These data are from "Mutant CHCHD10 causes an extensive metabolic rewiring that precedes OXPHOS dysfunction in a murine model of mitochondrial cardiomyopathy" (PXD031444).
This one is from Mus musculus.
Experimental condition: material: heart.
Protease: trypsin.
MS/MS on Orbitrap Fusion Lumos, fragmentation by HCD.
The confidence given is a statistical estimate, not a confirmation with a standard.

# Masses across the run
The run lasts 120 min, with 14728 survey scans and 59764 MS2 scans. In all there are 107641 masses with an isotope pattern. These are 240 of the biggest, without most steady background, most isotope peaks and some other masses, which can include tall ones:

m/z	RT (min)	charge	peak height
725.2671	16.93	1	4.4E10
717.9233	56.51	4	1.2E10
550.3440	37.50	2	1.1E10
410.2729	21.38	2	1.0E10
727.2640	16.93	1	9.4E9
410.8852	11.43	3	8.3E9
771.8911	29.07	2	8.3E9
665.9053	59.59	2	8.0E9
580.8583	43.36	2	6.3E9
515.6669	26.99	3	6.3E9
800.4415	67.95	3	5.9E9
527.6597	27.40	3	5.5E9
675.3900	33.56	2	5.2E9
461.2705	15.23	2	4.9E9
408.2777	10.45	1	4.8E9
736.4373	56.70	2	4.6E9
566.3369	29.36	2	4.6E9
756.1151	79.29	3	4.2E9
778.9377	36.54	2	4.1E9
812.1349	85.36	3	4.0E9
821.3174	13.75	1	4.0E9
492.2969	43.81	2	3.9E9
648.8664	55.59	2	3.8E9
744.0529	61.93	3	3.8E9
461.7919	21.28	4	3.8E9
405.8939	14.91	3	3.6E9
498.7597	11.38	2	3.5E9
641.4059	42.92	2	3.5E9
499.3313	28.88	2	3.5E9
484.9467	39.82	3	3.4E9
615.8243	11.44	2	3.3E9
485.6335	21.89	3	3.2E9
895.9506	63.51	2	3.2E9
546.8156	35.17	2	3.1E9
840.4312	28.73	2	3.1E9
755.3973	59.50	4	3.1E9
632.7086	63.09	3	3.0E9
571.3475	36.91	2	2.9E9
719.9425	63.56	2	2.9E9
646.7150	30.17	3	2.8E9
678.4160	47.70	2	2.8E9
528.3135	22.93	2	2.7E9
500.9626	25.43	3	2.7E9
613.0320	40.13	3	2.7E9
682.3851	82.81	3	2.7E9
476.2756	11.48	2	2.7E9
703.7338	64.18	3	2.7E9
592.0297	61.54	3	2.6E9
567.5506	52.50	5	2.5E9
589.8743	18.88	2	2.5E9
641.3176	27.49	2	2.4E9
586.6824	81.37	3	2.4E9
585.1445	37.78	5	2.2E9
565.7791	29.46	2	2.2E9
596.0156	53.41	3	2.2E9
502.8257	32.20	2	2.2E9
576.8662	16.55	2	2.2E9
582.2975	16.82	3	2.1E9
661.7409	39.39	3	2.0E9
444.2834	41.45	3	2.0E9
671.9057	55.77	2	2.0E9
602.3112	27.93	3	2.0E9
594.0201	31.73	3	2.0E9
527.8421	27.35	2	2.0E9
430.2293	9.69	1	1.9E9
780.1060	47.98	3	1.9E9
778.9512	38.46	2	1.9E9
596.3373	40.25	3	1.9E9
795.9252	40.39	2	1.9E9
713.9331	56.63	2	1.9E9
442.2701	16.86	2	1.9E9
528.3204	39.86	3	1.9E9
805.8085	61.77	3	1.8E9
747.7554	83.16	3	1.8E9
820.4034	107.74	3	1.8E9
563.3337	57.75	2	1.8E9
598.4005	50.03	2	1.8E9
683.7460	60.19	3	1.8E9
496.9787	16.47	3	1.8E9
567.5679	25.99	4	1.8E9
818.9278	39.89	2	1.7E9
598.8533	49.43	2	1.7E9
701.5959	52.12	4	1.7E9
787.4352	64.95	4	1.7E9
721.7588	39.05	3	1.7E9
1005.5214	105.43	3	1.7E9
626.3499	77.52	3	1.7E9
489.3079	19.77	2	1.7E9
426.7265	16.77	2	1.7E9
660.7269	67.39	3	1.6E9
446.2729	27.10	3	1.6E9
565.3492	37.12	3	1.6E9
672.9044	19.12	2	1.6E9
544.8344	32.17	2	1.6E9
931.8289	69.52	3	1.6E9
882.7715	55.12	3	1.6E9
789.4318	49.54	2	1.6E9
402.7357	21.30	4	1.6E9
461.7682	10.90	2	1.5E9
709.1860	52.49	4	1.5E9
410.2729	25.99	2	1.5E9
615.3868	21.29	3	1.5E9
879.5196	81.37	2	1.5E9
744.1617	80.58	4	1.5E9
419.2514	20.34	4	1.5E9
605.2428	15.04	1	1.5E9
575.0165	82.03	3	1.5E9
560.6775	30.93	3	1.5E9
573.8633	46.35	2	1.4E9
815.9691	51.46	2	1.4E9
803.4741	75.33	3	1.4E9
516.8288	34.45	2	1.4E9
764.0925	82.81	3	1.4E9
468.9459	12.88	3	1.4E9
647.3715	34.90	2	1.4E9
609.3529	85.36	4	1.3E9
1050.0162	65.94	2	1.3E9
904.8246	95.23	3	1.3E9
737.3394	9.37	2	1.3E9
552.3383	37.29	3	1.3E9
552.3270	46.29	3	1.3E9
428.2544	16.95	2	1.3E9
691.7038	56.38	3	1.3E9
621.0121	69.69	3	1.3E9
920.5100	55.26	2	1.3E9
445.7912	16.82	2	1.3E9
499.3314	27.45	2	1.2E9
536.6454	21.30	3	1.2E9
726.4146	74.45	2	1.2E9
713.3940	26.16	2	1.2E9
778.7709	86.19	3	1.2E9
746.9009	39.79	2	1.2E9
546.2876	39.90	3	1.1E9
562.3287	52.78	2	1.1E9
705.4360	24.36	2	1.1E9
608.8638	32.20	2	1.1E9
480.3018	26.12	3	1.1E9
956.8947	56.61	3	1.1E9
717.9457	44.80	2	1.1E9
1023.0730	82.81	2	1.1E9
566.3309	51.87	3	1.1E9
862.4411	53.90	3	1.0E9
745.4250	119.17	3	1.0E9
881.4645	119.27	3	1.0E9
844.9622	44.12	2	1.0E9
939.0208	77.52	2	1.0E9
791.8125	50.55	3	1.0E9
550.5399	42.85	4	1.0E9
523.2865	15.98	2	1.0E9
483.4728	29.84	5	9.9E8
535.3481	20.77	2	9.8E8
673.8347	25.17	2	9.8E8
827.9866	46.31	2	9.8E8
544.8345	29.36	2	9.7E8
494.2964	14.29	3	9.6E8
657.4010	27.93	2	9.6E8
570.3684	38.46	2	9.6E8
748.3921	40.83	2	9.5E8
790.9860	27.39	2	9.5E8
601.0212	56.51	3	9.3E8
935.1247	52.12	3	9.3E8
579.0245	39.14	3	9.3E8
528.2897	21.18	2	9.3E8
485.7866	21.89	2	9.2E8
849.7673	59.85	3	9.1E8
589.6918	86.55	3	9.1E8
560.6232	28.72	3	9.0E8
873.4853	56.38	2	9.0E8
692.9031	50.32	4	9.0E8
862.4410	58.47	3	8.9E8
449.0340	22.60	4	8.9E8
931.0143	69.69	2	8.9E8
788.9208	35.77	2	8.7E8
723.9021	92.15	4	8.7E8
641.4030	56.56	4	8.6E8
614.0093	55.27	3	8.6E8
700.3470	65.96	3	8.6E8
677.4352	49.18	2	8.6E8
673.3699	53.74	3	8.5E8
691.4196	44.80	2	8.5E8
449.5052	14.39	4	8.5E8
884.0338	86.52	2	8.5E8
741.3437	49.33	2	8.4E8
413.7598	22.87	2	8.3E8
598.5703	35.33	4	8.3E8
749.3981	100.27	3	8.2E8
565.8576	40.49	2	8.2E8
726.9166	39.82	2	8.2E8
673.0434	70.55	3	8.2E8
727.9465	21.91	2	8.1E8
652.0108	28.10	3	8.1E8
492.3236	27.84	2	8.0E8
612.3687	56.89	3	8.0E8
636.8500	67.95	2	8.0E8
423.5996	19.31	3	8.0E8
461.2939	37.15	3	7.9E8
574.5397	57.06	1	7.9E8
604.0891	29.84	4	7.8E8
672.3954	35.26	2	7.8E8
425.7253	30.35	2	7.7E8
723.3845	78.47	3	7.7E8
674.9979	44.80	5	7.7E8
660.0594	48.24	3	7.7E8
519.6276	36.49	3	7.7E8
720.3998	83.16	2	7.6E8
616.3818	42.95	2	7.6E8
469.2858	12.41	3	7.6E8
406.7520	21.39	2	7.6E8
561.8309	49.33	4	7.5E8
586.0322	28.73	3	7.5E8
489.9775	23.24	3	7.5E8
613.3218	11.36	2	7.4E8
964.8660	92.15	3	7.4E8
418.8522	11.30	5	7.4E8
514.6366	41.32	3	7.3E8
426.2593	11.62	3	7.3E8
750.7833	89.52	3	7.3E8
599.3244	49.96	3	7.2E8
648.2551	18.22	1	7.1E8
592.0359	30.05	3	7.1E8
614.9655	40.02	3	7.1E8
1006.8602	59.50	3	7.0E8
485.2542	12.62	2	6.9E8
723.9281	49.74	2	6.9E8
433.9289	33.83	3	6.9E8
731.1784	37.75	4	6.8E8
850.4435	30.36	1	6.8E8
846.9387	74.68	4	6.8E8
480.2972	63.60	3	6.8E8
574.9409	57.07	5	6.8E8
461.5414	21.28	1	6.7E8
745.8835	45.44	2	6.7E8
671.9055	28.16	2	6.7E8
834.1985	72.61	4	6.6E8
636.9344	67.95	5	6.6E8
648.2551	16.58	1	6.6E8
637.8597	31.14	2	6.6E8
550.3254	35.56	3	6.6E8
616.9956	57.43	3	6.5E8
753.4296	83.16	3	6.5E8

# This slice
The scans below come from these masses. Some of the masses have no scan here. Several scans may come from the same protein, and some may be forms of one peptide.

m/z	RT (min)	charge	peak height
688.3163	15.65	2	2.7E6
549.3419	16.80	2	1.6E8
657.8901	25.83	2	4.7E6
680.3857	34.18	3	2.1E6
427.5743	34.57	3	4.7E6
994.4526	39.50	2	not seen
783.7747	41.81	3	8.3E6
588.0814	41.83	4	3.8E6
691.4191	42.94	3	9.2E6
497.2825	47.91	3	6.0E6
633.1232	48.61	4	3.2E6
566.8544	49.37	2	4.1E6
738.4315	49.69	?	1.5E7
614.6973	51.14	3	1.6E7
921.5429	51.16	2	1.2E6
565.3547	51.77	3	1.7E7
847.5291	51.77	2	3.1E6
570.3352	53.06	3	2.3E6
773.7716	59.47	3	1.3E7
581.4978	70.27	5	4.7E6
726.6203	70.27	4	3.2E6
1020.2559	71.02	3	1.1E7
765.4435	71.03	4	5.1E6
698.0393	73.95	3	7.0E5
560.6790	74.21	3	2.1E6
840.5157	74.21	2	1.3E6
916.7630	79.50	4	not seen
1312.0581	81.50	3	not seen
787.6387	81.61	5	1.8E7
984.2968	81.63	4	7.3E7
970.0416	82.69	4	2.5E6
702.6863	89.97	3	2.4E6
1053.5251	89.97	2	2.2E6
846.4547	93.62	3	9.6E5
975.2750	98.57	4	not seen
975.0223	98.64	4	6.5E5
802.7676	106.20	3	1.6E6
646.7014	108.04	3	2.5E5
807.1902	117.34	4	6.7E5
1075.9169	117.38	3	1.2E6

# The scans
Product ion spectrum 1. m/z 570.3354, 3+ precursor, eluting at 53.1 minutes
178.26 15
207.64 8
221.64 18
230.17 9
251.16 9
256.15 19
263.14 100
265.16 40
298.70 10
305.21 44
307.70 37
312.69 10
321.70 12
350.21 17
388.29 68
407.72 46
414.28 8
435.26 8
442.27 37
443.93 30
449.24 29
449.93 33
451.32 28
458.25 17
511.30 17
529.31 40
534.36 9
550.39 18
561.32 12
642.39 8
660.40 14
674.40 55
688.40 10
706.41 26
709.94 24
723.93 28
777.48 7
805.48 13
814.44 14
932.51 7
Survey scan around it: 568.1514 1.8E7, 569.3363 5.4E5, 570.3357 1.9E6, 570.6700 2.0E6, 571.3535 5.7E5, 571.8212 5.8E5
Explained peaks: 263.14 is y(2); 442.27 is b(1); 221.64 is b(1)^2; 529.31 is b(2); 265.16 is b(2)^2; 642.39 is b(3); 321.70 is b(3)^2; 350.21 is b(4)^2; 814.44 is b(5); 407.72 is b(5)^2; 458.25 is b(6)^2; 674.40 is b(7)^2; 723.93 is b(8)^2; 777.48 is y(4)-NH3; 511.30 is b(2)-H2O; 256.15 is b(2)-H2O^2; 312.69 is b(3)-H2O^2; 449.24 is b(6)-H2O^2; 414.28 is a(1); 534.36 is int. TK[+304.2071]; 706.41 is int. GDTK[+304.2071]; 305.21 is tag ion
Best match: [+304.2071]-HSIGDTK[+304.2071]VPF
How sure: 0.99
From: Glutaminase kidney isoform, mitochondrial (Gls, D3Z7P3)

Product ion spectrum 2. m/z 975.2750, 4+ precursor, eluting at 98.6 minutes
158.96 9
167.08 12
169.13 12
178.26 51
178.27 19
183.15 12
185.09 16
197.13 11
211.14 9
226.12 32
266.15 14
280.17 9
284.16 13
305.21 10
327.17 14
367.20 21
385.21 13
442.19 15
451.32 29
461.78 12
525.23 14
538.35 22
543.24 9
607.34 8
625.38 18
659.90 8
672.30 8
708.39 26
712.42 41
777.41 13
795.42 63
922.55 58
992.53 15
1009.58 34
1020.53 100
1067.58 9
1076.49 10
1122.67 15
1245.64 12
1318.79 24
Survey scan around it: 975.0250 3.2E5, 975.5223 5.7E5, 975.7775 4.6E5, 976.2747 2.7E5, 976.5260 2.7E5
Explained peaks: 451.32 is y(1); 538.35 is y(2); 625.38 is y(3); 712.42 is y(4); 922.55 is y(6); 461.78 is y(6)^2; 1009.58 is y(7); 1122.67 is y(8); 1318.79 is y(10); 659.90 is y(10)^2; 607.34 is b(3); 708.39 is b(4); 795.42 is b(5); 1020.53 is b(7); 1245.64 is b(9); 777.41 is b(5)-H2O; 992.53 is a(7); 167.08 is int. SP-H2O; 169.13 is int. VP-CO; 183.15 is int. PL-CO; 185.09 is int. SP; 197.13 is int. VP; 211.14 is int. PL; 226.12 is int. PQ; 266.15 is int. VPS-H2O; 284.16 is int. VPS; 327.17 is int. PQT; 385.21 is int. PSVT; 442.19 is int. PQTD; 543.24 is int. PQTDT; 305.21 is tag ion
Best match: [+304.2071]-SNTTSPQPQTDTFSLADVPSVTPVLSPLSSSK[+304.2071] picked at isotope +1
How sure: 0.90
From: Muscular LMNA-interacting protein (Mlip, Q5FW52)

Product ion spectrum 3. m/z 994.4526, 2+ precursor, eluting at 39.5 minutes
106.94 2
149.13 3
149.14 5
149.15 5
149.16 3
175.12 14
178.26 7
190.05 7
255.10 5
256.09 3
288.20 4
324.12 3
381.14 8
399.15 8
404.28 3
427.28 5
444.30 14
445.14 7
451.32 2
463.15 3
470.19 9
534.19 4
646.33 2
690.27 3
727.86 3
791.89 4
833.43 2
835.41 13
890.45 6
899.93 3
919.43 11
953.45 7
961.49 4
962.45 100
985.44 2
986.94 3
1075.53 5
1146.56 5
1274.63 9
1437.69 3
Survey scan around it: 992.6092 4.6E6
Explained peaks: 175.12 is y(1); 444.30 is y(3); 646.33 is y(13)^2; 727.86 is y(14)^2; 791.89 is y(16)^2; 835.41 is y(17)^2; 899.93 is y(18)^2; 190.05 is b(1); 463.15 is b(4); 534.19 is b(5); 427.28 is y(3)-NH3; 833.43 is y(7)-NH3; 890.45 is y(8)-NH3; 961.49 is y(9)-NH3; 1075.53 is y(10)-NH3; 1146.56 is y(11)-NH3; 1274.63 is y(13)-NH3; 1437.69 is y(14)-NH3; 255.10 is b(2)-CH4SO; 399.15 is b(4)-CH4SO; 445.14 is b(4)-H2O; 470.19 is b(5)-CH4SO; 690.27 is b(7)-CH4SO; 962.45 is p-CH4SO^2; 985.44 is p-H2O^2
Best match: [+42.0106]-M[+15.9949]ESGAYGAANAGGSFDLRR
How sure: 0.90
From: Synaptogyrin-2 (Syngr2, O55101)

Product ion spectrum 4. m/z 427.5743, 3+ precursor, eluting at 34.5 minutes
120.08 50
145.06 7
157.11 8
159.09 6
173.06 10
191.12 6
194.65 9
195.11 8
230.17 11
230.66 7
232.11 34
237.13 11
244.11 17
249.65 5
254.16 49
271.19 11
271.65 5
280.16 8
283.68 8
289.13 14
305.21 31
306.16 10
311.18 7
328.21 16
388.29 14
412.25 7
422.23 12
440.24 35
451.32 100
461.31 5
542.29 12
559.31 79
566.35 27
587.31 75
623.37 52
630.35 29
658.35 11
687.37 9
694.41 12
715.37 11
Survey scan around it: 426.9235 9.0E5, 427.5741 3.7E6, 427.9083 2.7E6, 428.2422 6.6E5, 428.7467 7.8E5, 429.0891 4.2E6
Explained peaks: 451.32 is y(1); 566.35 is y(2); 283.68 is y(2)^2; 623.37 is y(3); 694.41 is y(4); 254.16 is b(2); 440.24 is b(3); 587.31 is b(4); 658.35 is b(5); 715.37 is b(6); 237.13 is b(2)-NH3; 422.23 is b(3)-H2O; 412.25 is a(3); 559.31 is a(4); 630.35 is a(5); 687.37 is a(6); 145.06 is int. GD-CO; 173.06 is int. GD; 120.08 is imm(F); 159.09 is imm(W); 305.21 is tag ion
Best match: RPWFAGDK[+304.2071]
How sure: 0.99
From: Glutathione S-transferase Mu 1 (Gstm1, P10649) (or a close relative)

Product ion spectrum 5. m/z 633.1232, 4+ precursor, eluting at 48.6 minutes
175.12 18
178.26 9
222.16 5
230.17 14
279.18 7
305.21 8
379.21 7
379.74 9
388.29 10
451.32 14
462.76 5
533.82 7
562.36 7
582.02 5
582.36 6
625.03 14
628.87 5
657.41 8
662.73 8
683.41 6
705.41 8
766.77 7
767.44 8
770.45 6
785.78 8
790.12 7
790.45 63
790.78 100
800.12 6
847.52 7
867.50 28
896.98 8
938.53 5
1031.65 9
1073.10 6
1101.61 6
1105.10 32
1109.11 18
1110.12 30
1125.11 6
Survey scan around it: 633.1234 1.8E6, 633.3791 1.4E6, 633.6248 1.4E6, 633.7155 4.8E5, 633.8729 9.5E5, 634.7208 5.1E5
Explained peaks: 175.12 is y(1); 657.41 is y(5); 896.98 is y(12)^2; 533.82 is b(4)^2; 582.02 is b(7)^3; 625.03 is b(8)^3; 662.73 is b(9)^3; 705.41 is b(10)^3; 628.87 is p-NH3^4; 305.21 is tag ion
Best match: [+304.2071]-K[+304.2071]AEEMNK[+304.2071]EIQQLR
How sure: 0.99
From: Guanylate-binding protein 6 (Gbp6, A0A0G2JDV3)

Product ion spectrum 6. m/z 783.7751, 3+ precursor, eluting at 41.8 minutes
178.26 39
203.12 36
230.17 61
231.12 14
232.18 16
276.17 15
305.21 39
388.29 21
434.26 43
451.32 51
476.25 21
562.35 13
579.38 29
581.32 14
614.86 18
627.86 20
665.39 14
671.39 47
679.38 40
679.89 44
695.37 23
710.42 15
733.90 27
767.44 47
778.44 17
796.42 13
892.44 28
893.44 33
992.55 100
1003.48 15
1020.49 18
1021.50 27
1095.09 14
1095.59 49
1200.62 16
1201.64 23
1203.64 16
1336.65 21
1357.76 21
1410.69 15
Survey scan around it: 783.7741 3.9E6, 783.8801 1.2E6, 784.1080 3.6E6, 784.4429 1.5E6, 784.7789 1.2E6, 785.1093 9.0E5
Explained peaks: 451.32 is y(1); 579.38 is y(2); 710.42 is y(3); 767.44 is y(4); 992.55 is y(6); 434.26 is b(1); 581.32 is b(2); 695.37 is b(3); 796.42 is b(4); 614.86 is b(5)^2; 1357.76 is b(6); 679.38 is b(6)^2; 562.35 is y(2)-NH3; 305.21 is tag ion; 679.89 is b(6)^2 iso1
Best match: [+304.2071]-EFNTK[+304.2071]EPQGMQK[+304.2071]
How sure: 0.99
From: Muscular LMNA-interacting protein (Mlip, Q5FW52)

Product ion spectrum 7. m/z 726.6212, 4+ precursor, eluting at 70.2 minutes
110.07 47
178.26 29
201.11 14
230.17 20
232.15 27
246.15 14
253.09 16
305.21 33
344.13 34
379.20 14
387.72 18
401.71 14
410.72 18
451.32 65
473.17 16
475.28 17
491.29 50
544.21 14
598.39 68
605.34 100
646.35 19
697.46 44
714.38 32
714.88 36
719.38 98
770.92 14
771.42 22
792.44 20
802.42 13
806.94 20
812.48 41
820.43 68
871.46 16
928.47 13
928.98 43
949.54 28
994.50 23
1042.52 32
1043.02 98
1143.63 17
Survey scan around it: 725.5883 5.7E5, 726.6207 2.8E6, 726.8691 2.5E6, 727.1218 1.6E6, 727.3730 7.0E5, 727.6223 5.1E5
Explained peaks: 451.32 is y(1); 598.39 is y(2); 697.46 is y(3); 812.48 is y(4); 949.54 is y(5); 475.28 is y(5)^2; 1143.63 is y(7); 714.38 is y(9)^2; 770.92 is y(10)^2; 928.47 is y(13)^2; 1042.52 is y(15)^2; 491.29 is b(1); 605.34 is b(2); 719.38 is b(3); 820.43 is b(4); 802.42 is b(4)-H2O; 792.44 is a(4); 253.09 is int. HD; 344.13 is int. PMD; 473.17 is int. PMDE; 544.21 is int. PMDEA; 110.07 is imm(H); 305.21 is tag ion; 714.88 is y(9)^2 iso1; 771.42 is y(10)^2 iso1
Best match: [+304.2071]-WNNTPMDEALHFGHHDVFK[+304.2071]
How sure: 0.99
From: Glutaminase kidney isoform, mitochondrial (Gls, D3Z7P3)

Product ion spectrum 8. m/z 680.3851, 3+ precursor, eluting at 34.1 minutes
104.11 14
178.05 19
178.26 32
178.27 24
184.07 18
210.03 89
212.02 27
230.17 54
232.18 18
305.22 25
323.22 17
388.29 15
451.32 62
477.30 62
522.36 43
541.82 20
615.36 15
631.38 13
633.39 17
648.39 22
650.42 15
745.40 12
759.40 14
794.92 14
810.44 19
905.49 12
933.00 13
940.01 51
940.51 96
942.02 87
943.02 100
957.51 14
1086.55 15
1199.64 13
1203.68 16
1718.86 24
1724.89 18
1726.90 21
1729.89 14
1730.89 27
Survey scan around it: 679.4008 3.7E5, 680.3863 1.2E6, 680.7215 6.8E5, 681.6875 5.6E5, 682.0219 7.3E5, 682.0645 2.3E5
Explained peaks: 451.32 is y(1); 522.36 is y(2); 650.42 is y(3); 810.44 is y(4); 957.51 is y(5); 1086.55 is y(6); 477.30 is b(3)^2; 541.82 is b(4)^2; 615.36 is b(5)^2; 759.40 is b(7)^2; 794.92 is b(8)^2; 633.39 is y(3)-NH3; 305.22 is tag ion
Best match: [+304.2071]-K[+304.2071]TDEFC[+57.0215]QAK[+304.2071]
How sure: 0.99
From: LEM domain-containing protein 2 (Lemd2, Q6DVA0)

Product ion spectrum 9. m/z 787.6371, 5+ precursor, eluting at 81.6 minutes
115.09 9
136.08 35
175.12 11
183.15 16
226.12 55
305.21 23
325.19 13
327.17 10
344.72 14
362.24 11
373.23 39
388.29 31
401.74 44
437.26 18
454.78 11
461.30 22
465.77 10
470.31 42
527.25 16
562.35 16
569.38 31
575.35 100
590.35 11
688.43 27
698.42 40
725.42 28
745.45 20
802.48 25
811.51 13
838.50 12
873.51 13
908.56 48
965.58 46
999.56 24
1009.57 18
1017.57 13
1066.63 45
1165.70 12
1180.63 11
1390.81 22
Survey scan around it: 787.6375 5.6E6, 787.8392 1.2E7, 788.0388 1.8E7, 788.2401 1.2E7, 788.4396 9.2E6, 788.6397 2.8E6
Explained peaks: 175.12 is y(1); 470.31 is y(4); 569.38 is y(5); 698.42 is y(6); 811.51 is y(7); 908.56 is y(8); 454.78 is y(8)^2; 965.58 is y(9); 1066.63 is y(10); 1165.70 is y(11); 1390.81 is y(13); 362.24 is b(1); 461.30 is b(2); 575.35 is b(3); 688.43 is b(4); 745.45 is b(5); 802.48 is b(6); 873.51 is b(7); 1017.57 is b(9); 1180.63 is b(10); 1009.57 is b(14)^2; 999.56 is b(9)-H2O; 226.12 is int. PQ; 325.19 is int. PQV; 327.17 is int. PQT; 527.25 is int. SYIY; 562.35 is int. EK[+304.2071]; 725.42 is int. YEK[+304.2071]; 838.50 is int. IYEK[+304.2071]; 136.08 is imm(Y); 305.21 is tag ion
Best match: [+304.2071]-GVNIGGAGSYIYEK[+304.2071]PQTEAPQVTGPIEVPVVR
How sure: 0.99
From: Cysteine-rich protein 2 (Crip2, Q9DCT8)

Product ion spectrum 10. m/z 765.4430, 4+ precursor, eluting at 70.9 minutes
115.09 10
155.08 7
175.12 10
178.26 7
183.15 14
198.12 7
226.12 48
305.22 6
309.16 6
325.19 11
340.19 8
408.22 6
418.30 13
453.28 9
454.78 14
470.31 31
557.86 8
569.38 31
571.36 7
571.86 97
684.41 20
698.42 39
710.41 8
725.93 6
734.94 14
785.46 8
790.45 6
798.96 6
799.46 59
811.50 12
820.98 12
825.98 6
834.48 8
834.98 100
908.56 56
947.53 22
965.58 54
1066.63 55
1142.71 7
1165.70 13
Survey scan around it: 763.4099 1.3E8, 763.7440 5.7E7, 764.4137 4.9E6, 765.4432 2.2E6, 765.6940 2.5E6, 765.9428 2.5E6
Compared with scan 9, the neutral mass is about 875.41 Da lighter. Shared peaks include scan 9's y(5), y(6), y(7), y(8), y(8)^2, y(9), y(10) and y(11). Shifted by that mass, divided by the ion's charge: that scan's b(14)^2 to 571.86 (b(4)^2 here).
Explained peaks: 175.12 is y(1); 470.31 is y(4); 569.38 is y(5); 698.42 is y(6); 811.50 is y(7); 908.56 is y(8); 454.78 is y(8)^2; 965.58 is y(9); 1066.63 is y(10); 1165.70 is y(11); 418.30 is b(1); 710.41 is b(3); 1142.71 is b(4); 571.86 is b(4)^2; 684.41 is b(6)^2; 734.94 is b(7)^2; 799.46 is b(8)^2; 834.98 is b(9)^2; 947.53 is b(11)^2; 453.28 is y(4)-NH3; 725.93 is b(7)-H2O^2; 790.45 is b(8)-H2O^2; 825.98 is b(9)-H2O^2; 155.08 is int. GP; 198.12 is int. PQ-CO; 226.12 is int. PQ; 325.19 is int. PQV; 340.19 is int. PIE; 305.22 is tag ion
Best match: [+304.2071]-IYEK[+304.2071]PQTEAPQVTGPIEVPVVR
How sure: 0.99
From: Cysteine-rich protein 2 (Crip2, Q9DCT8)

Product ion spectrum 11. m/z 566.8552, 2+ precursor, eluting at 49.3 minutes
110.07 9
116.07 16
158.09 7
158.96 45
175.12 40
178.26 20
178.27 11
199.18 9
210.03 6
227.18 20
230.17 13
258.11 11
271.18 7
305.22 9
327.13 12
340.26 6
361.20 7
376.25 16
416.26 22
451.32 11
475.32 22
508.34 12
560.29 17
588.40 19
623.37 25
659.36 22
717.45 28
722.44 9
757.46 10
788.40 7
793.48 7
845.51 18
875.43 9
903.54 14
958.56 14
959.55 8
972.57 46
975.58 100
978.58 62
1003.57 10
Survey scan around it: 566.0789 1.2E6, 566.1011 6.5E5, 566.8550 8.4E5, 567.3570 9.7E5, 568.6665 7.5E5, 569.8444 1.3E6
Explained peaks: 175.12 is y(1); 416.26 is y(3); 757.46 is y(6); 376.25 is b(1); 475.32 is b(2); 588.40 is b(3); 717.45 is b(4); 845.51 is b(5); 158.09 is y(1)-NH3; 271.18 is y(2)-NH3; 305.22 is tag ion
Best match: [+304.2071]-AVLEQLR
How sure: 0.99
From: Double-stranded RNA-binding protein Staufen homolog 1 (Stau1, Q9Z108)

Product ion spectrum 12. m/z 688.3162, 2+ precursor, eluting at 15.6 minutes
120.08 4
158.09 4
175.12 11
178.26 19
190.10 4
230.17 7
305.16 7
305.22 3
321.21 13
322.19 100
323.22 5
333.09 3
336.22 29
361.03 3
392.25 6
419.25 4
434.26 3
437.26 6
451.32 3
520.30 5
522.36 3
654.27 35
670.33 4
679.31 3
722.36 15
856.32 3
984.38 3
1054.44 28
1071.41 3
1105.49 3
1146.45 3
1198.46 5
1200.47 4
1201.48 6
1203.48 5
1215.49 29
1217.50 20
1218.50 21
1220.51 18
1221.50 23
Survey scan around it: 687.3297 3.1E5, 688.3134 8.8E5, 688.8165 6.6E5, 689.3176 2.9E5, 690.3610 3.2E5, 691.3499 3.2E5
Explained peaks: 175.12 is y(1); 322.19 is y(2); 654.27 is y(5); 856.32 is y(7); 984.38 is y(8); 392.25 is b(1); 520.30 is b(2); 722.36 is b(4); 1054.44 is b(7); 158.09 is y(1)-NH3; 305.16 is y(2)-NH3; 679.31 is p-H2O^2; 333.09 is int. DC[+57.0215]G; 120.08 is imm(F); 305.22 is tag ion
Best match: [+304.2071]-SQSDC[+57.0215]GDFR
How sure: 0.99
From: CapZ-interacting protein (Rcsd1, Q3UZA1)

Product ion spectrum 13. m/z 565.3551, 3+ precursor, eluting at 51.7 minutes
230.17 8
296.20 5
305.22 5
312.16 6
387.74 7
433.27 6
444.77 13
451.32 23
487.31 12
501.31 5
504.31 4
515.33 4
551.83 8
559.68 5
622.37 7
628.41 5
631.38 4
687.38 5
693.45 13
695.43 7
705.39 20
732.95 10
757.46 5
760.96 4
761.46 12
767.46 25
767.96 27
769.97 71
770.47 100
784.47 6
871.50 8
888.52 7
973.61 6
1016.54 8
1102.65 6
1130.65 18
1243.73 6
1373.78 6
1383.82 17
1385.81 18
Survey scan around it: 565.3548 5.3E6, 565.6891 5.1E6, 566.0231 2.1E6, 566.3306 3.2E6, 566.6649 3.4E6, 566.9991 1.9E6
Explained peaks: 451.32 is y(1); 693.45 is y(3); 387.74 is b(4)^2; 888.52 is b(5); 444.77 is b(5)^2; 501.31 is b(6)^2; 1130.65 is b(7); 1243.73 is b(8); 622.37 is b(8)^2; 515.33 is b(2)-NH3; 628.41 is b(3)-NH3; 757.46 is b(4)-NH3; 871.50 is b(5)-NH3; 1102.65 is a(7); 559.68 is p-NH3^3; 305.22 is tag ion
Best match: [+304.2071]-RALENIELK[+304.2071]
How sure: 0.99
From: Large ribosomal subunit protein uL3-like (Rpl3l, E9PWZ3)

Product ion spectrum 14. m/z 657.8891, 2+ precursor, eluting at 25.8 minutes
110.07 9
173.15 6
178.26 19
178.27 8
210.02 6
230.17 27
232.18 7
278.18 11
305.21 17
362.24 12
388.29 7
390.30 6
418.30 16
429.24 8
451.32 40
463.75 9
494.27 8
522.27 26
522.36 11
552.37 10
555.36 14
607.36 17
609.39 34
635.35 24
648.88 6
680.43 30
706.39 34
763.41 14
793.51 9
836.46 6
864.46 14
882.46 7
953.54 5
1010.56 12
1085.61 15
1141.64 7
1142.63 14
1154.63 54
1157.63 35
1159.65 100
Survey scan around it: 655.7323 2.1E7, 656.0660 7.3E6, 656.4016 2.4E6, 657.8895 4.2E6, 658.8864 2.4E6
Explained peaks: 451.32 is y(1); 552.37 is y(2); 609.39 is y(3); 680.43 is y(4); 793.51 is y(5); 953.54 is y(6); 362.24 is b(1); 522.27 is b(2); 635.35 is b(3); 706.39 is b(4); 763.41 is b(5); 864.46 is b(6); 494.27 is a(2); 607.36 is a(3); 648.88 is p-H2O^2; 305.21 is tag ion
Best match: [+304.2071]-GC[+57.0215]IAGTK[+304.2071]
How sure: 0.99
From: Large ribosomal subunit protein uL3-like (Rpl3l, E9PWZ3)

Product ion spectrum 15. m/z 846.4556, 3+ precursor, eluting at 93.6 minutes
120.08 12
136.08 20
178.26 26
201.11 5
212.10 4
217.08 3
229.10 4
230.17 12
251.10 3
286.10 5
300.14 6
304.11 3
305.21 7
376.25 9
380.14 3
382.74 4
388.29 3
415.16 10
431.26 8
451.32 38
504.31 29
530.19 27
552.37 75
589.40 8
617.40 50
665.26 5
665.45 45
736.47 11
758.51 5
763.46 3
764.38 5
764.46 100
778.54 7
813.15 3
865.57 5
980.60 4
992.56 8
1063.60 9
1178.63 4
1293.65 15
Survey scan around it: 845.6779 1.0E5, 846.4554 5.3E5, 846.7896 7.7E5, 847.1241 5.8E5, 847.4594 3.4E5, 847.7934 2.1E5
Explained peaks: 451.32 is y(1); 552.37 is y(2); 665.45 is y(3); 778.54 is y(4); 865.57 is y(5); 980.60 is y(6); 376.25 is b(1); 504.31 is b(2); 617.40 is b(3); 764.46 is b(4); 992.56 is b(6); 1063.60 is b(7); 1178.63 is b(8); 1293.65 is b(9); 589.40 is a(3); 736.47 is a(4); 201.11 is int. PM-CO; 217.08 is int. TD; 229.10 is int. PM; 286.10 is int. TDS-H2O; 300.14 is int. PMA; 304.11 is int. TDS; 380.14 is int. DYT; 415.16 is int. PMAD; 530.19 is int. PMADD; 120.08 is imm(F); 136.08 is imm(Y); 305.21 is tag ion
Best match: [+304.2071]-AQIFPMADDYTDSLITK[+304.2071]
How sure: 0.99
From: 5-aminolevulinate synthase, non-specific, mitochondrial (Alas1, Q8VC19)

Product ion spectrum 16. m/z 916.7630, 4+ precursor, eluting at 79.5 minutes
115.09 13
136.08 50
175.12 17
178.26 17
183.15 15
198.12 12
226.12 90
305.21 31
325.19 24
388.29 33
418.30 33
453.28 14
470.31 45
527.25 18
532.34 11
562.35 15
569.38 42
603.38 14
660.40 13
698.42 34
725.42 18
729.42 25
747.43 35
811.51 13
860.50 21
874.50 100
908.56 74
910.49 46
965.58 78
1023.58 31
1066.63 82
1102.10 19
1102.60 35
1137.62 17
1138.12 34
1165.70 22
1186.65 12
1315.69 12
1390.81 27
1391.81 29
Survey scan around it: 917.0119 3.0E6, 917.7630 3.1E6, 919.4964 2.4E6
Compared with scan 9, the neutral mass is about 270.13 Da lighter. Recurring here: that scan's y(5), y(6), y(7), y(8), y(9), y(10), y(11) and y(13). Shifted by that mass: scan 9's b(4) to 418.30 (b(1) here), b(6) to 532.34 (b(3) here), b(7) to 603.38 (b(4) here), b(9) to 747.43 (b(6) here), b(10) to 910.49 (b(7) here).
Explained peaks: 175.12 is y(1); 470.31 is y(4); 569.38 is y(5); 698.42 is y(6); 811.51 is y(7); 908.56 is y(8); 965.58 is y(9); 1066.63 is y(10); 1165.70 is y(11); 1390.81 is y(13); 418.30 is b(1); 532.34 is b(3); 603.38 is b(4); 660.40 is b(5); 747.43 is b(6); 910.49 is b(7); 1023.58 is b(8); 1186.65 is b(9); 1315.69 is b(10); 874.50 is b(11)^2; 1102.10 is b(15)^2; 1137.62 is b(16)^2; 453.28 is y(4)-NH3; 729.42 is b(6)-H2O; 198.12 is int. PQ-CO; 226.12 is int. PQ; 325.19 is int. PQV; 527.25 is int. PQTEA; 562.35 is int. EK[+304.2071]; 725.42 is int. YEK[+304.2071]; 136.08 is imm(Y); 305.21 is tag ion; 1102.60 is b(15)^2 iso1; 1138.12 is b(16)^2 iso1; 1391.81 is y(13) iso1
Best match: [+304.2071]-IGGAGSYIYEK[+304.2071]PQTEAPQVTGPIEVPVVR
How sure: 0.99
From: Cysteine-rich protein 2 (Crip2, Q9DCT8)

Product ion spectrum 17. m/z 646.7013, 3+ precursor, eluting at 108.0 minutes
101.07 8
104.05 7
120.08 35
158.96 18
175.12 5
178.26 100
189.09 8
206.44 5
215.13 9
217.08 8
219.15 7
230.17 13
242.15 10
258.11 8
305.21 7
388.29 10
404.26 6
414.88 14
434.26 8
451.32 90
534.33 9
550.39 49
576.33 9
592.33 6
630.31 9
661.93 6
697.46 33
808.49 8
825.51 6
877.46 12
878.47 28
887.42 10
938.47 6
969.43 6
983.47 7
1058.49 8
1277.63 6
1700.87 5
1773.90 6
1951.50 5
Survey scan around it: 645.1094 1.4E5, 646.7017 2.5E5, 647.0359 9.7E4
Explained peaks: 451.32 is y(1); 550.39 is y(2); 697.46 is y(3); 825.51 is y(4); 217.08 is b(2); 630.31 is b(6); 887.42 is b(8); 808.49 is y(4)-NH3; 983.47 is b(9)-NH3; 189.09 is a(2); 242.15 is int. LQ; 258.11 is int. QE; 101.07 is imm(Q); 120.08 is imm(F); 305.21 is tag ion
Best match: TDLSNVQELLQFVK[+304.2071]
How sure: 0.99
From: Protein O-glucosyltransferase 1 (Poglut1, Q8BYB9)

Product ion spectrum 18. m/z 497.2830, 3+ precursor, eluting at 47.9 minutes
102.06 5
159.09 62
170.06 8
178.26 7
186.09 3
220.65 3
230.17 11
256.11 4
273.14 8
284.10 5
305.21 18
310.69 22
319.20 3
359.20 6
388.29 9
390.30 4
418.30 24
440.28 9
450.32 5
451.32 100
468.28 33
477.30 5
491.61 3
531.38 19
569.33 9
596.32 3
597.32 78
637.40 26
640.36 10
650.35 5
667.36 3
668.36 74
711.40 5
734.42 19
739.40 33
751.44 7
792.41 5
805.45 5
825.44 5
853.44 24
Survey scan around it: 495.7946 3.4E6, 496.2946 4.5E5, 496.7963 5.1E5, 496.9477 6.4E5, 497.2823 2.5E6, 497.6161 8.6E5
Explained peaks: 451.32 is y(1); 637.40 is y(2); 319.20 is y(2)^2; 751.44 is y(3); 468.28 is b(1); 597.32 is b(2); 668.36 is b(3); 739.40 is b(4); 853.44 is b(5); 310.69 is y(2)-NH3^2; 734.42 is y(3)-NH3; 805.45 is y(4)-NH3; 650.35 is b(3)-H2O; 440.28 is a(1); 569.33 is a(2); 640.36 is a(3); 711.40 is a(4); 825.44 is a(5); 491.61 is p-NH3^3; 186.09 is int. AN; 102.06 is imm(E); 159.09 is imm(W); 305.21 is tag ion
Best match: [+304.2071]-YEAANWK[+304.2071]
How sure: 0.99
From: Proteasome subunit alpha type-6 (Psma6, Q9QUM9)

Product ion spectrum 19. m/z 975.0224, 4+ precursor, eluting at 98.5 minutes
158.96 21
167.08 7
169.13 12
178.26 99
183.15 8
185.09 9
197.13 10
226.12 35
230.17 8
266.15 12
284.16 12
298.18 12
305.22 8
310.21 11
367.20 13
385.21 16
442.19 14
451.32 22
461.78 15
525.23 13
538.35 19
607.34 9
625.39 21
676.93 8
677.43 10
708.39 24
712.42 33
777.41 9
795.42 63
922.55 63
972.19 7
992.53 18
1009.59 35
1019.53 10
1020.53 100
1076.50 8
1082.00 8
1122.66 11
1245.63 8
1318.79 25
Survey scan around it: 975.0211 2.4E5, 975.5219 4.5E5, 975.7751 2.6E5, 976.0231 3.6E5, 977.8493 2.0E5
Explained peaks: 451.32 is y(1); 538.35 is y(2); 625.39 is y(3); 712.42 is y(4); 922.55 is y(6); 461.78 is y(6)^2; 1009.59 is y(7); 1122.66 is y(8); 1318.79 is y(10); 607.34 is b(3); 708.39 is b(4); 795.42 is b(5); 1020.53 is b(7); 1245.63 is b(9); 777.41 is b(5)-H2O; 992.53 is a(7); 167.08 is int. SP-H2O; 169.13 is int. VP-CO; 185.09 is int. SP; 197.13 is int. VP; 226.12 is int. PQ; 266.15 is int. VPS-H2O; 284.16 is int. VPS; 298.18 is int. VTP; 310.21 is int. PVL; 385.21 is int. PSVT; 442.19 is int. PQTD; 305.22 is tag ion
Best match: [+304.2071]-SNTTSPQPQTDTFSLADVPSVTPVLSPLSSSK[+304.2071]
How sure: 0.90
From: Muscular LMNA-interacting protein (Mlip, Q5FW52)

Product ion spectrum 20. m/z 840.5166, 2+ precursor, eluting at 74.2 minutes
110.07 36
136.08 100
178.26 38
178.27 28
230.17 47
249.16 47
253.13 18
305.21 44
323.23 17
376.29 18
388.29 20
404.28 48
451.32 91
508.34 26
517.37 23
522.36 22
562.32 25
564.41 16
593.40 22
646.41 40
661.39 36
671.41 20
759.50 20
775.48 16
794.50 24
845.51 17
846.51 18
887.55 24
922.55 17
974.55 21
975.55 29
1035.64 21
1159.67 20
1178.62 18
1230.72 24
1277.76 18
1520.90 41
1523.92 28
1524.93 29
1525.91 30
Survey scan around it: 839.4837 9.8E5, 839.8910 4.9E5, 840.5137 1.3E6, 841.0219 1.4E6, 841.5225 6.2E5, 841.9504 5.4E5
Explained peaks: 451.32 is y(1); 522.36 is y(2); 593.40 is y(3); 562.32 is b(2); 661.39 is b(3); 845.51 is b(5); 974.55 is b(6); 1230.72 is y(9)-NH3; 305.21 is tag ion; 846.51 is b(5) iso1
Best match: [+304.2071]-QEVLAELAAK[+304.2071]
How sure: 0.99
From: Alanine aminotransferase 1 (Gpt, Q8QZR5)

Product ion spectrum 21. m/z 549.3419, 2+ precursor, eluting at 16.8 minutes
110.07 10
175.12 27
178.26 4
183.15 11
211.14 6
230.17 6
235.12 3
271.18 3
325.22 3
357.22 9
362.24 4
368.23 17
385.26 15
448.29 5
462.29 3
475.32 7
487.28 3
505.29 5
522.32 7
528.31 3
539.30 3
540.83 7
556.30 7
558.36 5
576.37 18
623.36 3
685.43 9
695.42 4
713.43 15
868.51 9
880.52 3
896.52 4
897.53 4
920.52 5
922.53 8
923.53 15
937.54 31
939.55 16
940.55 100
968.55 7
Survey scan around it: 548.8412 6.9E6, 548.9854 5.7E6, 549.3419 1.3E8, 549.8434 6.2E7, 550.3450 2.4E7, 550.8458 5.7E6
Explained peaks: 175.12 is y(1); 385.26 is y(3); 522.32 is y(4); 623.36 is y(5); 362.24 is b(1); 475.32 is b(2); 576.37 is b(3); 713.43 is b(4); 357.22 is b(4)^2; 462.29 is b(6)^2; 271.18 is y(2)-NH3; 368.23 is y(3)-NH3; 505.29 is y(4)-NH3; 558.36 is b(3)-H2O; 695.42 is b(4)-H2O; 685.43 is a(4); 540.83 is p-NH3^2; 110.07 is imm(H)
Best match: [+304.2071]-GLTHPIR
How sure: 0.99
From: Glutathione S-transferase Mu 1 (Gstm1, P10649)

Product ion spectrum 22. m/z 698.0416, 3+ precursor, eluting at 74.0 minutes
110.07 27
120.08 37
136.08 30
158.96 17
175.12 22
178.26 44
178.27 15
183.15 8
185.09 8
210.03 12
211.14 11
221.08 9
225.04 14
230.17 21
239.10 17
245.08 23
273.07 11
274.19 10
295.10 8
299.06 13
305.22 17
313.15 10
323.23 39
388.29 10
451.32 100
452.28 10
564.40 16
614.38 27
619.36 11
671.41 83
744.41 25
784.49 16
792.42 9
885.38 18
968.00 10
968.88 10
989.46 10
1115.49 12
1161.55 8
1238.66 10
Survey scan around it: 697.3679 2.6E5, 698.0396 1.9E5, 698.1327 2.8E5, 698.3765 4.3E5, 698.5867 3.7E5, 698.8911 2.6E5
Explained peaks: 451.32 is y(1); 614.38 is y(2); 671.41 is y(3); 784.49 is y(4); 989.46 is b(9); 1161.55 is b(11); 185.09 is int. PS; 313.15 is int. PSQ; 619.36 is int. PVHLTA; 110.07 is imm(H); 120.08 is imm(F); 136.08 is imm(Y); 305.22 is tag ion
Best match: DDPSQPVHLTAFLGYK[+304.2071]
How sure: 0.90
From: Large ribosomal subunit protein uL3-like (Rpl3l, E9PWZ3)

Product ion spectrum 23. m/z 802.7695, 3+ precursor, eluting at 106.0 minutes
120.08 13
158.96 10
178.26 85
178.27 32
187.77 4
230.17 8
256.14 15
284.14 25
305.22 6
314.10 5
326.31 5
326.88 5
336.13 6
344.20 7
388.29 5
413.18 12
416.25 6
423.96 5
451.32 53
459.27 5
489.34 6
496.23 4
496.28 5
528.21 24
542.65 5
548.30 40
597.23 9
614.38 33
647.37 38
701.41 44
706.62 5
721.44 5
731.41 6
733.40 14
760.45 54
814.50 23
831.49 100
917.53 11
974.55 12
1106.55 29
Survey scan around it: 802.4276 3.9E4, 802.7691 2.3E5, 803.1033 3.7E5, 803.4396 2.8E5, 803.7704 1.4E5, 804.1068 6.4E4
Explained peaks: 451.32 is y(1); 614.38 is y(2); 701.41 is y(3); 814.50 is y(4); 548.30 is b(3); 647.37 is b(4); 760.45 is b(5); 831.49 is b(6); 256.14 is int. PW-CO; 284.14 is int. PW; 413.18 is int. PWE; 528.21 is int. PWED; 120.08 is imm(F); 305.22 is tag ion
Best match: [+304.2071]-GADVLAPWEDSFLSYK[+304.2071]
How sure: 0.99
From: Protein prune homolog 2 (Prune2, Q52KR3)

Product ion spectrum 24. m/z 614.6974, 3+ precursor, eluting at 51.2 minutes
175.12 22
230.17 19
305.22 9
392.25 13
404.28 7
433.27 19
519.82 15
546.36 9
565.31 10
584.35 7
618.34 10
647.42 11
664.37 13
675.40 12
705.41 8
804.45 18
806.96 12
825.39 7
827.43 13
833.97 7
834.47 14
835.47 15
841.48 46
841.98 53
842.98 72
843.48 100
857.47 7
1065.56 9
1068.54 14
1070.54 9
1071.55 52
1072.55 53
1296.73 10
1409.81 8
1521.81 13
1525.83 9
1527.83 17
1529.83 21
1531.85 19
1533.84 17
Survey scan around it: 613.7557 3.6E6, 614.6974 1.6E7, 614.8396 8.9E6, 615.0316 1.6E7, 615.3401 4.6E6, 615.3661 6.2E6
Explained peaks: 175.12 is y(1); 519.82 is y(6)^2; 584.35 is y(7)^2; 1296.73 is y(8); 1409.81 is y(9); 705.41 is y(9)^2; 433.27 is b(1); 546.36 is b(2); 675.40 is b(3); 804.45 is b(4); 1065.56 is b(6); 647.42 is y(3)-NH3; 305.22 is tag ion
Best match: [+304.2071]-QIEEFNIGK[+304.2071]R
How sure: 0.99
From: Small ribosomal subunit protein uS9m (Mrps9, Q9D7N3)
Probable co-eluting peptide: [+304.2071]-VMEYINR, 2+, precursor 614.84. Ions: 565.31 is y(4); 664.37 is b(3); 825.39 is y(6); 827.43 is b(4)

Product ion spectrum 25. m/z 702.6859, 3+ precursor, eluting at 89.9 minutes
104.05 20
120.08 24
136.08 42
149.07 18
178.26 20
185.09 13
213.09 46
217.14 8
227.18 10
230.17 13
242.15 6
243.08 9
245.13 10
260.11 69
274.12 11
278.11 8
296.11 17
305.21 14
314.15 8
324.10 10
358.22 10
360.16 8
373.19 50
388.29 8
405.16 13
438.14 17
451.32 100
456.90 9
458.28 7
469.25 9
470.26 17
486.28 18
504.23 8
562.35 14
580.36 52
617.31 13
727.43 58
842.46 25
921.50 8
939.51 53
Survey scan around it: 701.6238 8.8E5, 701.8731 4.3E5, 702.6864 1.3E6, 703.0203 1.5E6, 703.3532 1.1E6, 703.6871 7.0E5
Explained peaks: 451.32 is y(1); 580.36 is y(2); 727.43 is y(3); 842.46 is y(4); 939.51 is y(5); 470.26 is y(5)^2; 260.11 is b(2); 373.19 is b(3); 486.28 is b(4); 617.31 is b(5); 562.35 is y(2)-H2O; 921.50 is y(5)-H2O; 243.08 is b(2)-NH3; 469.25 is b(4)-NH3; 458.28 is a(4); 185.09 is int. PD-CO; 213.09 is int. PD; 217.14 is int. IM-CO; 227.18 is int. LI; 242.15 is int. QL; 245.13 is int. IM; 274.12 is int. LC[+57.0215]; 278.11 is int. YN; 296.11 is int. C[+57.0215]Y-CO; 324.10 is int. C[+57.0215]Y; 358.22 is int. LIM; 360.16 is int. PDF; 405.16 is int. MLC[+57.0215]; 438.14 is int. C[+57.0215]YN; 104.05 is imm(M); 120.08 is imm(F); 136.08 is imm(Y); 305.21 is tag ion
Best match: MQLIMLC[+57.0215]YNPDFEK[+304.2071]
How sure: 0.99
From: Glutathione S-transferase Mu 1 (Gstm1, P10649)

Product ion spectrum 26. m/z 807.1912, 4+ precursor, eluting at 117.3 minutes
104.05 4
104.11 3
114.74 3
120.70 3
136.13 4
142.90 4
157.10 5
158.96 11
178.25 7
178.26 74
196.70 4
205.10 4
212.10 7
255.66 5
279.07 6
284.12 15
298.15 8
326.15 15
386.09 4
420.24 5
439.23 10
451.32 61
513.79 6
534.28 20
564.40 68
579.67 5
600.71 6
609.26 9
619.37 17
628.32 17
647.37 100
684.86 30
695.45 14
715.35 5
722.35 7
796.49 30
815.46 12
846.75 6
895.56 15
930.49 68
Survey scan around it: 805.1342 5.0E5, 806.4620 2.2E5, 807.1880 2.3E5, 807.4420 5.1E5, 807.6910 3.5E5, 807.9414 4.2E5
Explained peaks: 451.32 is y(1); 564.40 is y(2); 695.45 is y(3); 796.49 is y(4); 895.56 is y(5); 420.24 is b(1); 534.28 is b(3); 647.37 is b(4); 815.46 is b(6); 930.49 is b(7); 619.37 is a(4); 212.10 is int. PN; 284.12 is int. PAD; 326.15 is int. PNN; 439.23 is int. PNNI; 609.26 is int. PADPNN; 104.05 is imm(M)
Best match: [+304.2071]-DGGIPADPNNIFLSTGASDAIVTMLK[+304.2071]
How sure: 0.90
From: Alanine aminotransferase 1 (Gpt, Q8QZR5)

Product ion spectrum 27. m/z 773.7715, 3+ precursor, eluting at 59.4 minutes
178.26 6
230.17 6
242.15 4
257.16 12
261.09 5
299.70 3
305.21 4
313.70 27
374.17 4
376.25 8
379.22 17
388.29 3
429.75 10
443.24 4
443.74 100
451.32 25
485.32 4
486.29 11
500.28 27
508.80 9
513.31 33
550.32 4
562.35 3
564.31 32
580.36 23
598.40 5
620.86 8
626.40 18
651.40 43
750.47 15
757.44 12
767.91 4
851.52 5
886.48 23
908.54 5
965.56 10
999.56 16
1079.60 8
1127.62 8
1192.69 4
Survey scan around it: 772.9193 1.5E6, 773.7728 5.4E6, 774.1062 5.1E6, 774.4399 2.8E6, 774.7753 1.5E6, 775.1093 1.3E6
Explained peaks: 451.32 is y(1); 580.36 is y(2); 651.40 is y(3); 750.47 is y(4); 851.52 is y(5); 908.54 is y(6); 965.56 is y(7); 1079.60 is y(8); 1192.69 is y(9); 376.25 is b(1); 513.31 is b(2); 257.16 is b(2)^2; 626.40 is b(3); 313.70 is b(3)^2; 757.44 is b(4); 379.22 is b(4)^2; 886.48 is b(5); 443.74 is b(5)^2; 999.56 is b(6); 500.28 is b(6)^2; 1127.62 is b(7); 564.31 is b(7)^2; 620.86 is b(8)^2; 562.35 is y(2)-H2O; 485.32 is a(2); 598.40 is a(3); 242.15 is int. IQ; 261.09 is int. ME; 374.17 is int. IME; 305.21 is tag ion
Best match: [+304.2071]-AHIMEIQLNGGTVAEK[+304.2071]
How sure: 0.99
From: Large ribosomal subunit protein uL3-like (Rpl3l, E9PWZ3)

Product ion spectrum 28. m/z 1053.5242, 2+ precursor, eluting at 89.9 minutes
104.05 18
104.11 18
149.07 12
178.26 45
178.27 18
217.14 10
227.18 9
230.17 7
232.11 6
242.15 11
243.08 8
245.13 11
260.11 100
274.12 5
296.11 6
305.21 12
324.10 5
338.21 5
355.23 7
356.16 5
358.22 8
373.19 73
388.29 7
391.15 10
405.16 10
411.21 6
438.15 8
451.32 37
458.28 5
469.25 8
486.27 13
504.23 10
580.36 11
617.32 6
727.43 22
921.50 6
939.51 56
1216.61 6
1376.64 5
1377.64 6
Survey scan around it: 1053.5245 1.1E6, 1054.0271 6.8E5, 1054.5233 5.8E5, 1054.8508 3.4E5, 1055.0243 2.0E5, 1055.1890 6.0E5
Same neutral mass as scan 25, in a different charge state and at about the same time. Shared peaks include scan 25's b(2), b(3), b(4), b(5), y(1), y(2), y(3) and y(5).
Explained peaks: 451.32 is y(1); 580.36 is y(2); 727.43 is y(3); 939.51 is y(5); 1216.61 is y(7); 1376.64 is y(8); 260.11 is b(2); 373.19 is b(3); 486.27 is b(4); 617.32 is b(5); 921.50 is y(5)-H2O; 243.08 is b(2)-NH3; 356.16 is b(3)-NH3; 469.25 is b(4)-NH3; 232.11 is a(2); 458.28 is a(4); 217.14 is int. IM-CO; 227.18 is int. LI; 242.15 is int. QL; 245.13 is int. IM; 274.12 is int. LC[+57.0215]; 296.11 is int. C[+57.0215]Y-CO; 324.10 is int. C[+57.0215]Y; 355.23 is int. QLI; 358.22 is int. LIM; 405.16 is int. MLC[+57.0215]; 438.15 is int. C[+57.0215]YN; 104.05 is imm(M); 305.21 is tag ion; 1377.64 is y(8) iso1
Best match: MQLIMLC[+57.0215]YNPDFEK[+304.2071]
How sure: 0.99
From: Glutathione S-transferase Mu 1 (Gstm1, P10649)

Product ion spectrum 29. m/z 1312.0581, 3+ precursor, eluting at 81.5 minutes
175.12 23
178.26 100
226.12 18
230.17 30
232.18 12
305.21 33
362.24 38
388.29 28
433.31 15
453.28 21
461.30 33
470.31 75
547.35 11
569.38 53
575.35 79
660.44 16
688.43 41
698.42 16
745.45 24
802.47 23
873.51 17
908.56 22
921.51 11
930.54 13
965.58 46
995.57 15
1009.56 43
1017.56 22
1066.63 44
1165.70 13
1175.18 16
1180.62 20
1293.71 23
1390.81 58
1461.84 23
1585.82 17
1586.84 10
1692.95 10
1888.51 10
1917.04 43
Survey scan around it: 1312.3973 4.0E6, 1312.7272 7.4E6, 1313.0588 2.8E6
Same neutral mass as scan 9, in a different charge state and at about the same time. Recurring here: scan 9's y(4), y(5), y(6), y(8), y(9), y(10), y(11) and y(13).
Explained peaks: 175.12 is y(1); 470.31 is y(4); 569.38 is y(5); 698.42 is y(6); 908.56 is y(8); 965.58 is y(9); 1066.63 is y(10); 1165.70 is y(11); 1390.81 is y(13); 1461.84 is y(14); 1917.04 is y(18); 1175.18 is y(19)^2; 362.24 is b(1); 461.30 is b(2); 575.35 is b(3); 688.43 is b(4); 745.45 is b(5); 802.47 is b(6); 873.51 is b(7); 930.54 is b(8); 1017.56 is b(9); 1180.62 is b(10); 1293.71 is b(11); 1585.82 is b(13); 1009.56 is b(14)^2; 453.28 is y(4)-NH3; 1586.84 is y(27)-NH3^2; 433.31 is a(2); 547.35 is a(3); 660.44 is a(4); 226.12 is int. PQ; 305.21 is tag ion
Best match: [+304.2071]-GVNIGGAGSYIYEK[+304.2071]PQTEAPQVTGPIEVPVVR
How sure: 0.99
From: Cysteine-rich protein 2 (Crip2, Q9DCT8)

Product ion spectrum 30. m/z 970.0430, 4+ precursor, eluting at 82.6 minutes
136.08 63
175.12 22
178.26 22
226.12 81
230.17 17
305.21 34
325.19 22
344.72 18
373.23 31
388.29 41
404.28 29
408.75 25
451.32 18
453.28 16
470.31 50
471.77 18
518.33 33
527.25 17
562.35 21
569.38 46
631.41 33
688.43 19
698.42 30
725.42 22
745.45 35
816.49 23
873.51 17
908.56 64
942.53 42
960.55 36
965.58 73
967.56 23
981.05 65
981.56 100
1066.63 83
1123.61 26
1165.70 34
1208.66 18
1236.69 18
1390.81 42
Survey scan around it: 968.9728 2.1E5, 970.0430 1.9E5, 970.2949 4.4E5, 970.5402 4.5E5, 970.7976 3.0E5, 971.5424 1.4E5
Against scan 9, this peptide measures about 57.01 Da lighter. Shared peaks include scan 9's y(4), y(5), y(6), y(8), y(9), y(10), y(11) and y(13). Moved by the same mass: that scan's b(4) to 631.41 (b(3) here), b(5) to 688.43 (b(4) here), b(6) to 745.45 (b(5) here), b(7) to 816.49 (b(6) here), b(9) to 960.55 (b(8) here).
Explained peaks: 175.12 is y(1); 470.31 is y(4); 569.38 is y(5); 698.42 is y(6); 908.56 is y(8); 965.58 is y(9); 1066.63 is y(10); 1165.70 is y(11); 1390.81 is y(13); 404.28 is b(1); 518.33 is b(2); 631.41 is b(3); 688.43 is b(4); 745.45 is b(5); 816.49 is b(6); 873.51 is b(7); 960.55 is b(8); 1123.61 is b(9); 1236.69 is b(10); 981.05 is b(13)^2; 1208.66 is b(17)^2; 453.28 is y(4)-NH3; 942.53 is b(8)-H2O; 226.12 is int. PQ; 325.19 is int. PQV; 527.25 is int. PQTEA; 562.35 is int. EK[+304.2071]; 725.42 is int. YEK[+304.2071]; 136.08 is imm(Y); 305.21 is tag ion; 981.56 is b(13)^2 iso1
Best match: [+304.2071]-VNIGGAGSYIYEK[+304.2071]PQTEAPQVTGPIEVPVVR
How sure: 0.99
From: Cysteine-rich protein 2 (Crip2, Q9DCT8)

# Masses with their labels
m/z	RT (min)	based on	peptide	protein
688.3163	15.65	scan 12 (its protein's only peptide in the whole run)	[+304.2071]-SQSDC[+57.0215]GDFR	Rcsd1 (rests on one peptide)
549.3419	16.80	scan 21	[+304.2071]-GLTHPIR	Gstm1
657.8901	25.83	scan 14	[+304.2071]-GC[+57.0215]IAGTK[+304.2071]	Rpl3l
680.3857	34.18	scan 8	[+304.2071]-K[+304.2071]TDEFC[+57.0215]QAK[+304.2071]	Lemd2
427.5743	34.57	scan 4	RPWFAGDK[+304.2071]	Gstm1 (or a close relative)
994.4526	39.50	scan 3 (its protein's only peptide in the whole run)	[+42.0106]-M[+15.9949]ESGAYGAANAGGSFDLRR	Syngr2 (rests on one peptide)
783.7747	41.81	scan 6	[+304.2071]-EFNTK[+304.2071]EPQGMQK[+304.2071]	Mlip
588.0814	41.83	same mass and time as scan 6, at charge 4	[+304.2071]-EFNTK[+304.2071]EPQGMQK[+304.2071]	Mlip
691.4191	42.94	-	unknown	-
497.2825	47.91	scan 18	[+304.2071]-YEAANWK[+304.2071]	Psma6
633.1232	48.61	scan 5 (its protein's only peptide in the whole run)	[+304.2071]-K[+304.2071]AEEMNK[+304.2071]EIQQLR	Gbp6 (rests on one peptide)
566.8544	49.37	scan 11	[+304.2071]-AVLEQLR	Stau1
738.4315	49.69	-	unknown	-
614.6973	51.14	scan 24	[+304.2071]-QIEEFNIGK[+304.2071]R	Mrps9
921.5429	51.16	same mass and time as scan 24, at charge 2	[+304.2071]-QIEEFNIGK[+304.2071]R	Mrps9
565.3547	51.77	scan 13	[+304.2071]-RALENIELK[+304.2071]	Rpl3l
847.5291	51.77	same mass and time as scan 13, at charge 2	[+304.2071]-RALENIELK[+304.2071]	Rpl3l
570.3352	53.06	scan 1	[+304.2071]-HSIGDTK[+304.2071]VPF	Gls
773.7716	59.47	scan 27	[+304.2071]-AHIMEIQLNGGTVAEK[+304.2071]	Rpl3l
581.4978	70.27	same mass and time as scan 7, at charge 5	[+304.2071]-WNNTPMDEALHFGHHDVFK[+304.2071]	Gls
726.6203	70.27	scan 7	[+304.2071]-WNNTPMDEALHFGHHDVFK[+304.2071]	Gls
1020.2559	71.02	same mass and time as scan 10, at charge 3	[+304.2071]-IYEK[+304.2071]PQTEAPQVTGPIEVPVVR	Crip2
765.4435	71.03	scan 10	[+304.2071]-IYEK[+304.2071]PQTEAPQVTGPIEVPVVR	Crip2
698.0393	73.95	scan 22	DDPSQPVHLTAFLGYK[+304.2071]	Rpl3l
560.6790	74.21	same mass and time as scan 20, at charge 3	[+304.2071]-QEVLAELAAK[+304.2071]	Gpt
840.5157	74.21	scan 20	[+304.2071]-QEVLAELAAK[+304.2071]	Gpt
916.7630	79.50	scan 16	[+304.2071]-IGGAGSYIYEK[+304.2071]PQTEAPQVTGPIEVPVVR	Crip2
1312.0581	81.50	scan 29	[+304.2071]-GVNIGGAGSYIYEK[+304.2071]PQTEAPQVTGPIEVPVVR	Crip2
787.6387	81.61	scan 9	[+304.2071]-GVNIGGAGSYIYEK[+304.2071]PQTEAPQVTGPIEVPVVR	Crip2
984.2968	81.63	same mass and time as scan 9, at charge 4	[+304.2071]-GVNIGGAGSYIYEK[+304.2071]PQTEAPQVTGPIEVPVVR	Crip2
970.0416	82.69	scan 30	[+304.2071]-VNIGGAGSYIYEK[+304.2071]PQTEAPQVTGPIEVPVVR	Crip2
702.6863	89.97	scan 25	MQLIMLC[+57.0215]YNPDFEK[+304.2071]	Gstm1
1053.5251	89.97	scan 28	MQLIMLC[+57.0215]YNPDFEK[+304.2071]	Gstm1
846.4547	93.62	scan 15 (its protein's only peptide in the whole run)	[+304.2071]-AQIFPMADDYTDSLITK[+304.2071]	Alas1 (rests on one peptide)
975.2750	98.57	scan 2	[+304.2071]-SNTTSPQPQTDTFSLADVPSVTPVLSPLSSSK[+304.2071] picked at isotope +1	Mlip
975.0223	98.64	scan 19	[+304.2071]-SNTTSPQPQTDTFSLADVPSVTPVLSPLSSSK[+304.2071]	Mlip
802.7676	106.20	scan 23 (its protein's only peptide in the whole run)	[+304.2071]-GADVLAPWEDSFLSYK[+304.2071]	Prune2 (rests on one peptide)
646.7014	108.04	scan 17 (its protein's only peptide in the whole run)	TDLSNVQELLQFVK[+304.2071]	Poglut1 (rests on one peptide)
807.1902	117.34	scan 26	[+304.2071]-DGGIPADPNNIFLSTGASDAIVTMLK[+304.2071]	Gpt
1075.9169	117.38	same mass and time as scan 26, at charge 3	[+304.2071]-DGGIPADPNNIFLSTGASDAIVTMLK[+304.2071]	Gpt

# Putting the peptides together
- Scans 1 and 7: 2 peptides of Glutaminase kidney isoform, mitochondrial (Gls, D3Z7P3). These scans cover residues 278-287 and 624-642 of its 674 residues.
- Scans 2, 6 and 19: 2 peptides of Muscular LMNA-interacting protein (Mlip, Q5FW52). These scans cover residues 104-115 and 511-542 of its 967 residues.
- Scans 4, 21, 25 and 28: 3 peptides of Glutathione S-transferase Mu 1 (Gstm1, P10649). These scans cover residues 12-18, 109-122 and 145-152 of its 218 residues. 1 of the peptides could also come from a close relative.
- Scans 9, 10, 16, 29 and 30: 4 peptides of Cysteine-rich protein 2 (Crip2, Q9DCT8). These scans cover residues 66-97 of its 208 residues.
- Scans 13, 14, 22 and 27: 4 peptides of Large ribosomal subunit protein uL3-like (Rpl3l, E9PWZ3). These scans cover residues 35-50, 178-193, 335-341 and 358-366 of its 407 residues.
- Scans 20 and 26: 2 peptides of Alanine aminotransferase 1 (Gpt, Q8QZR5). These scans cover residues 144-169 and 380-389 of its 496 residues.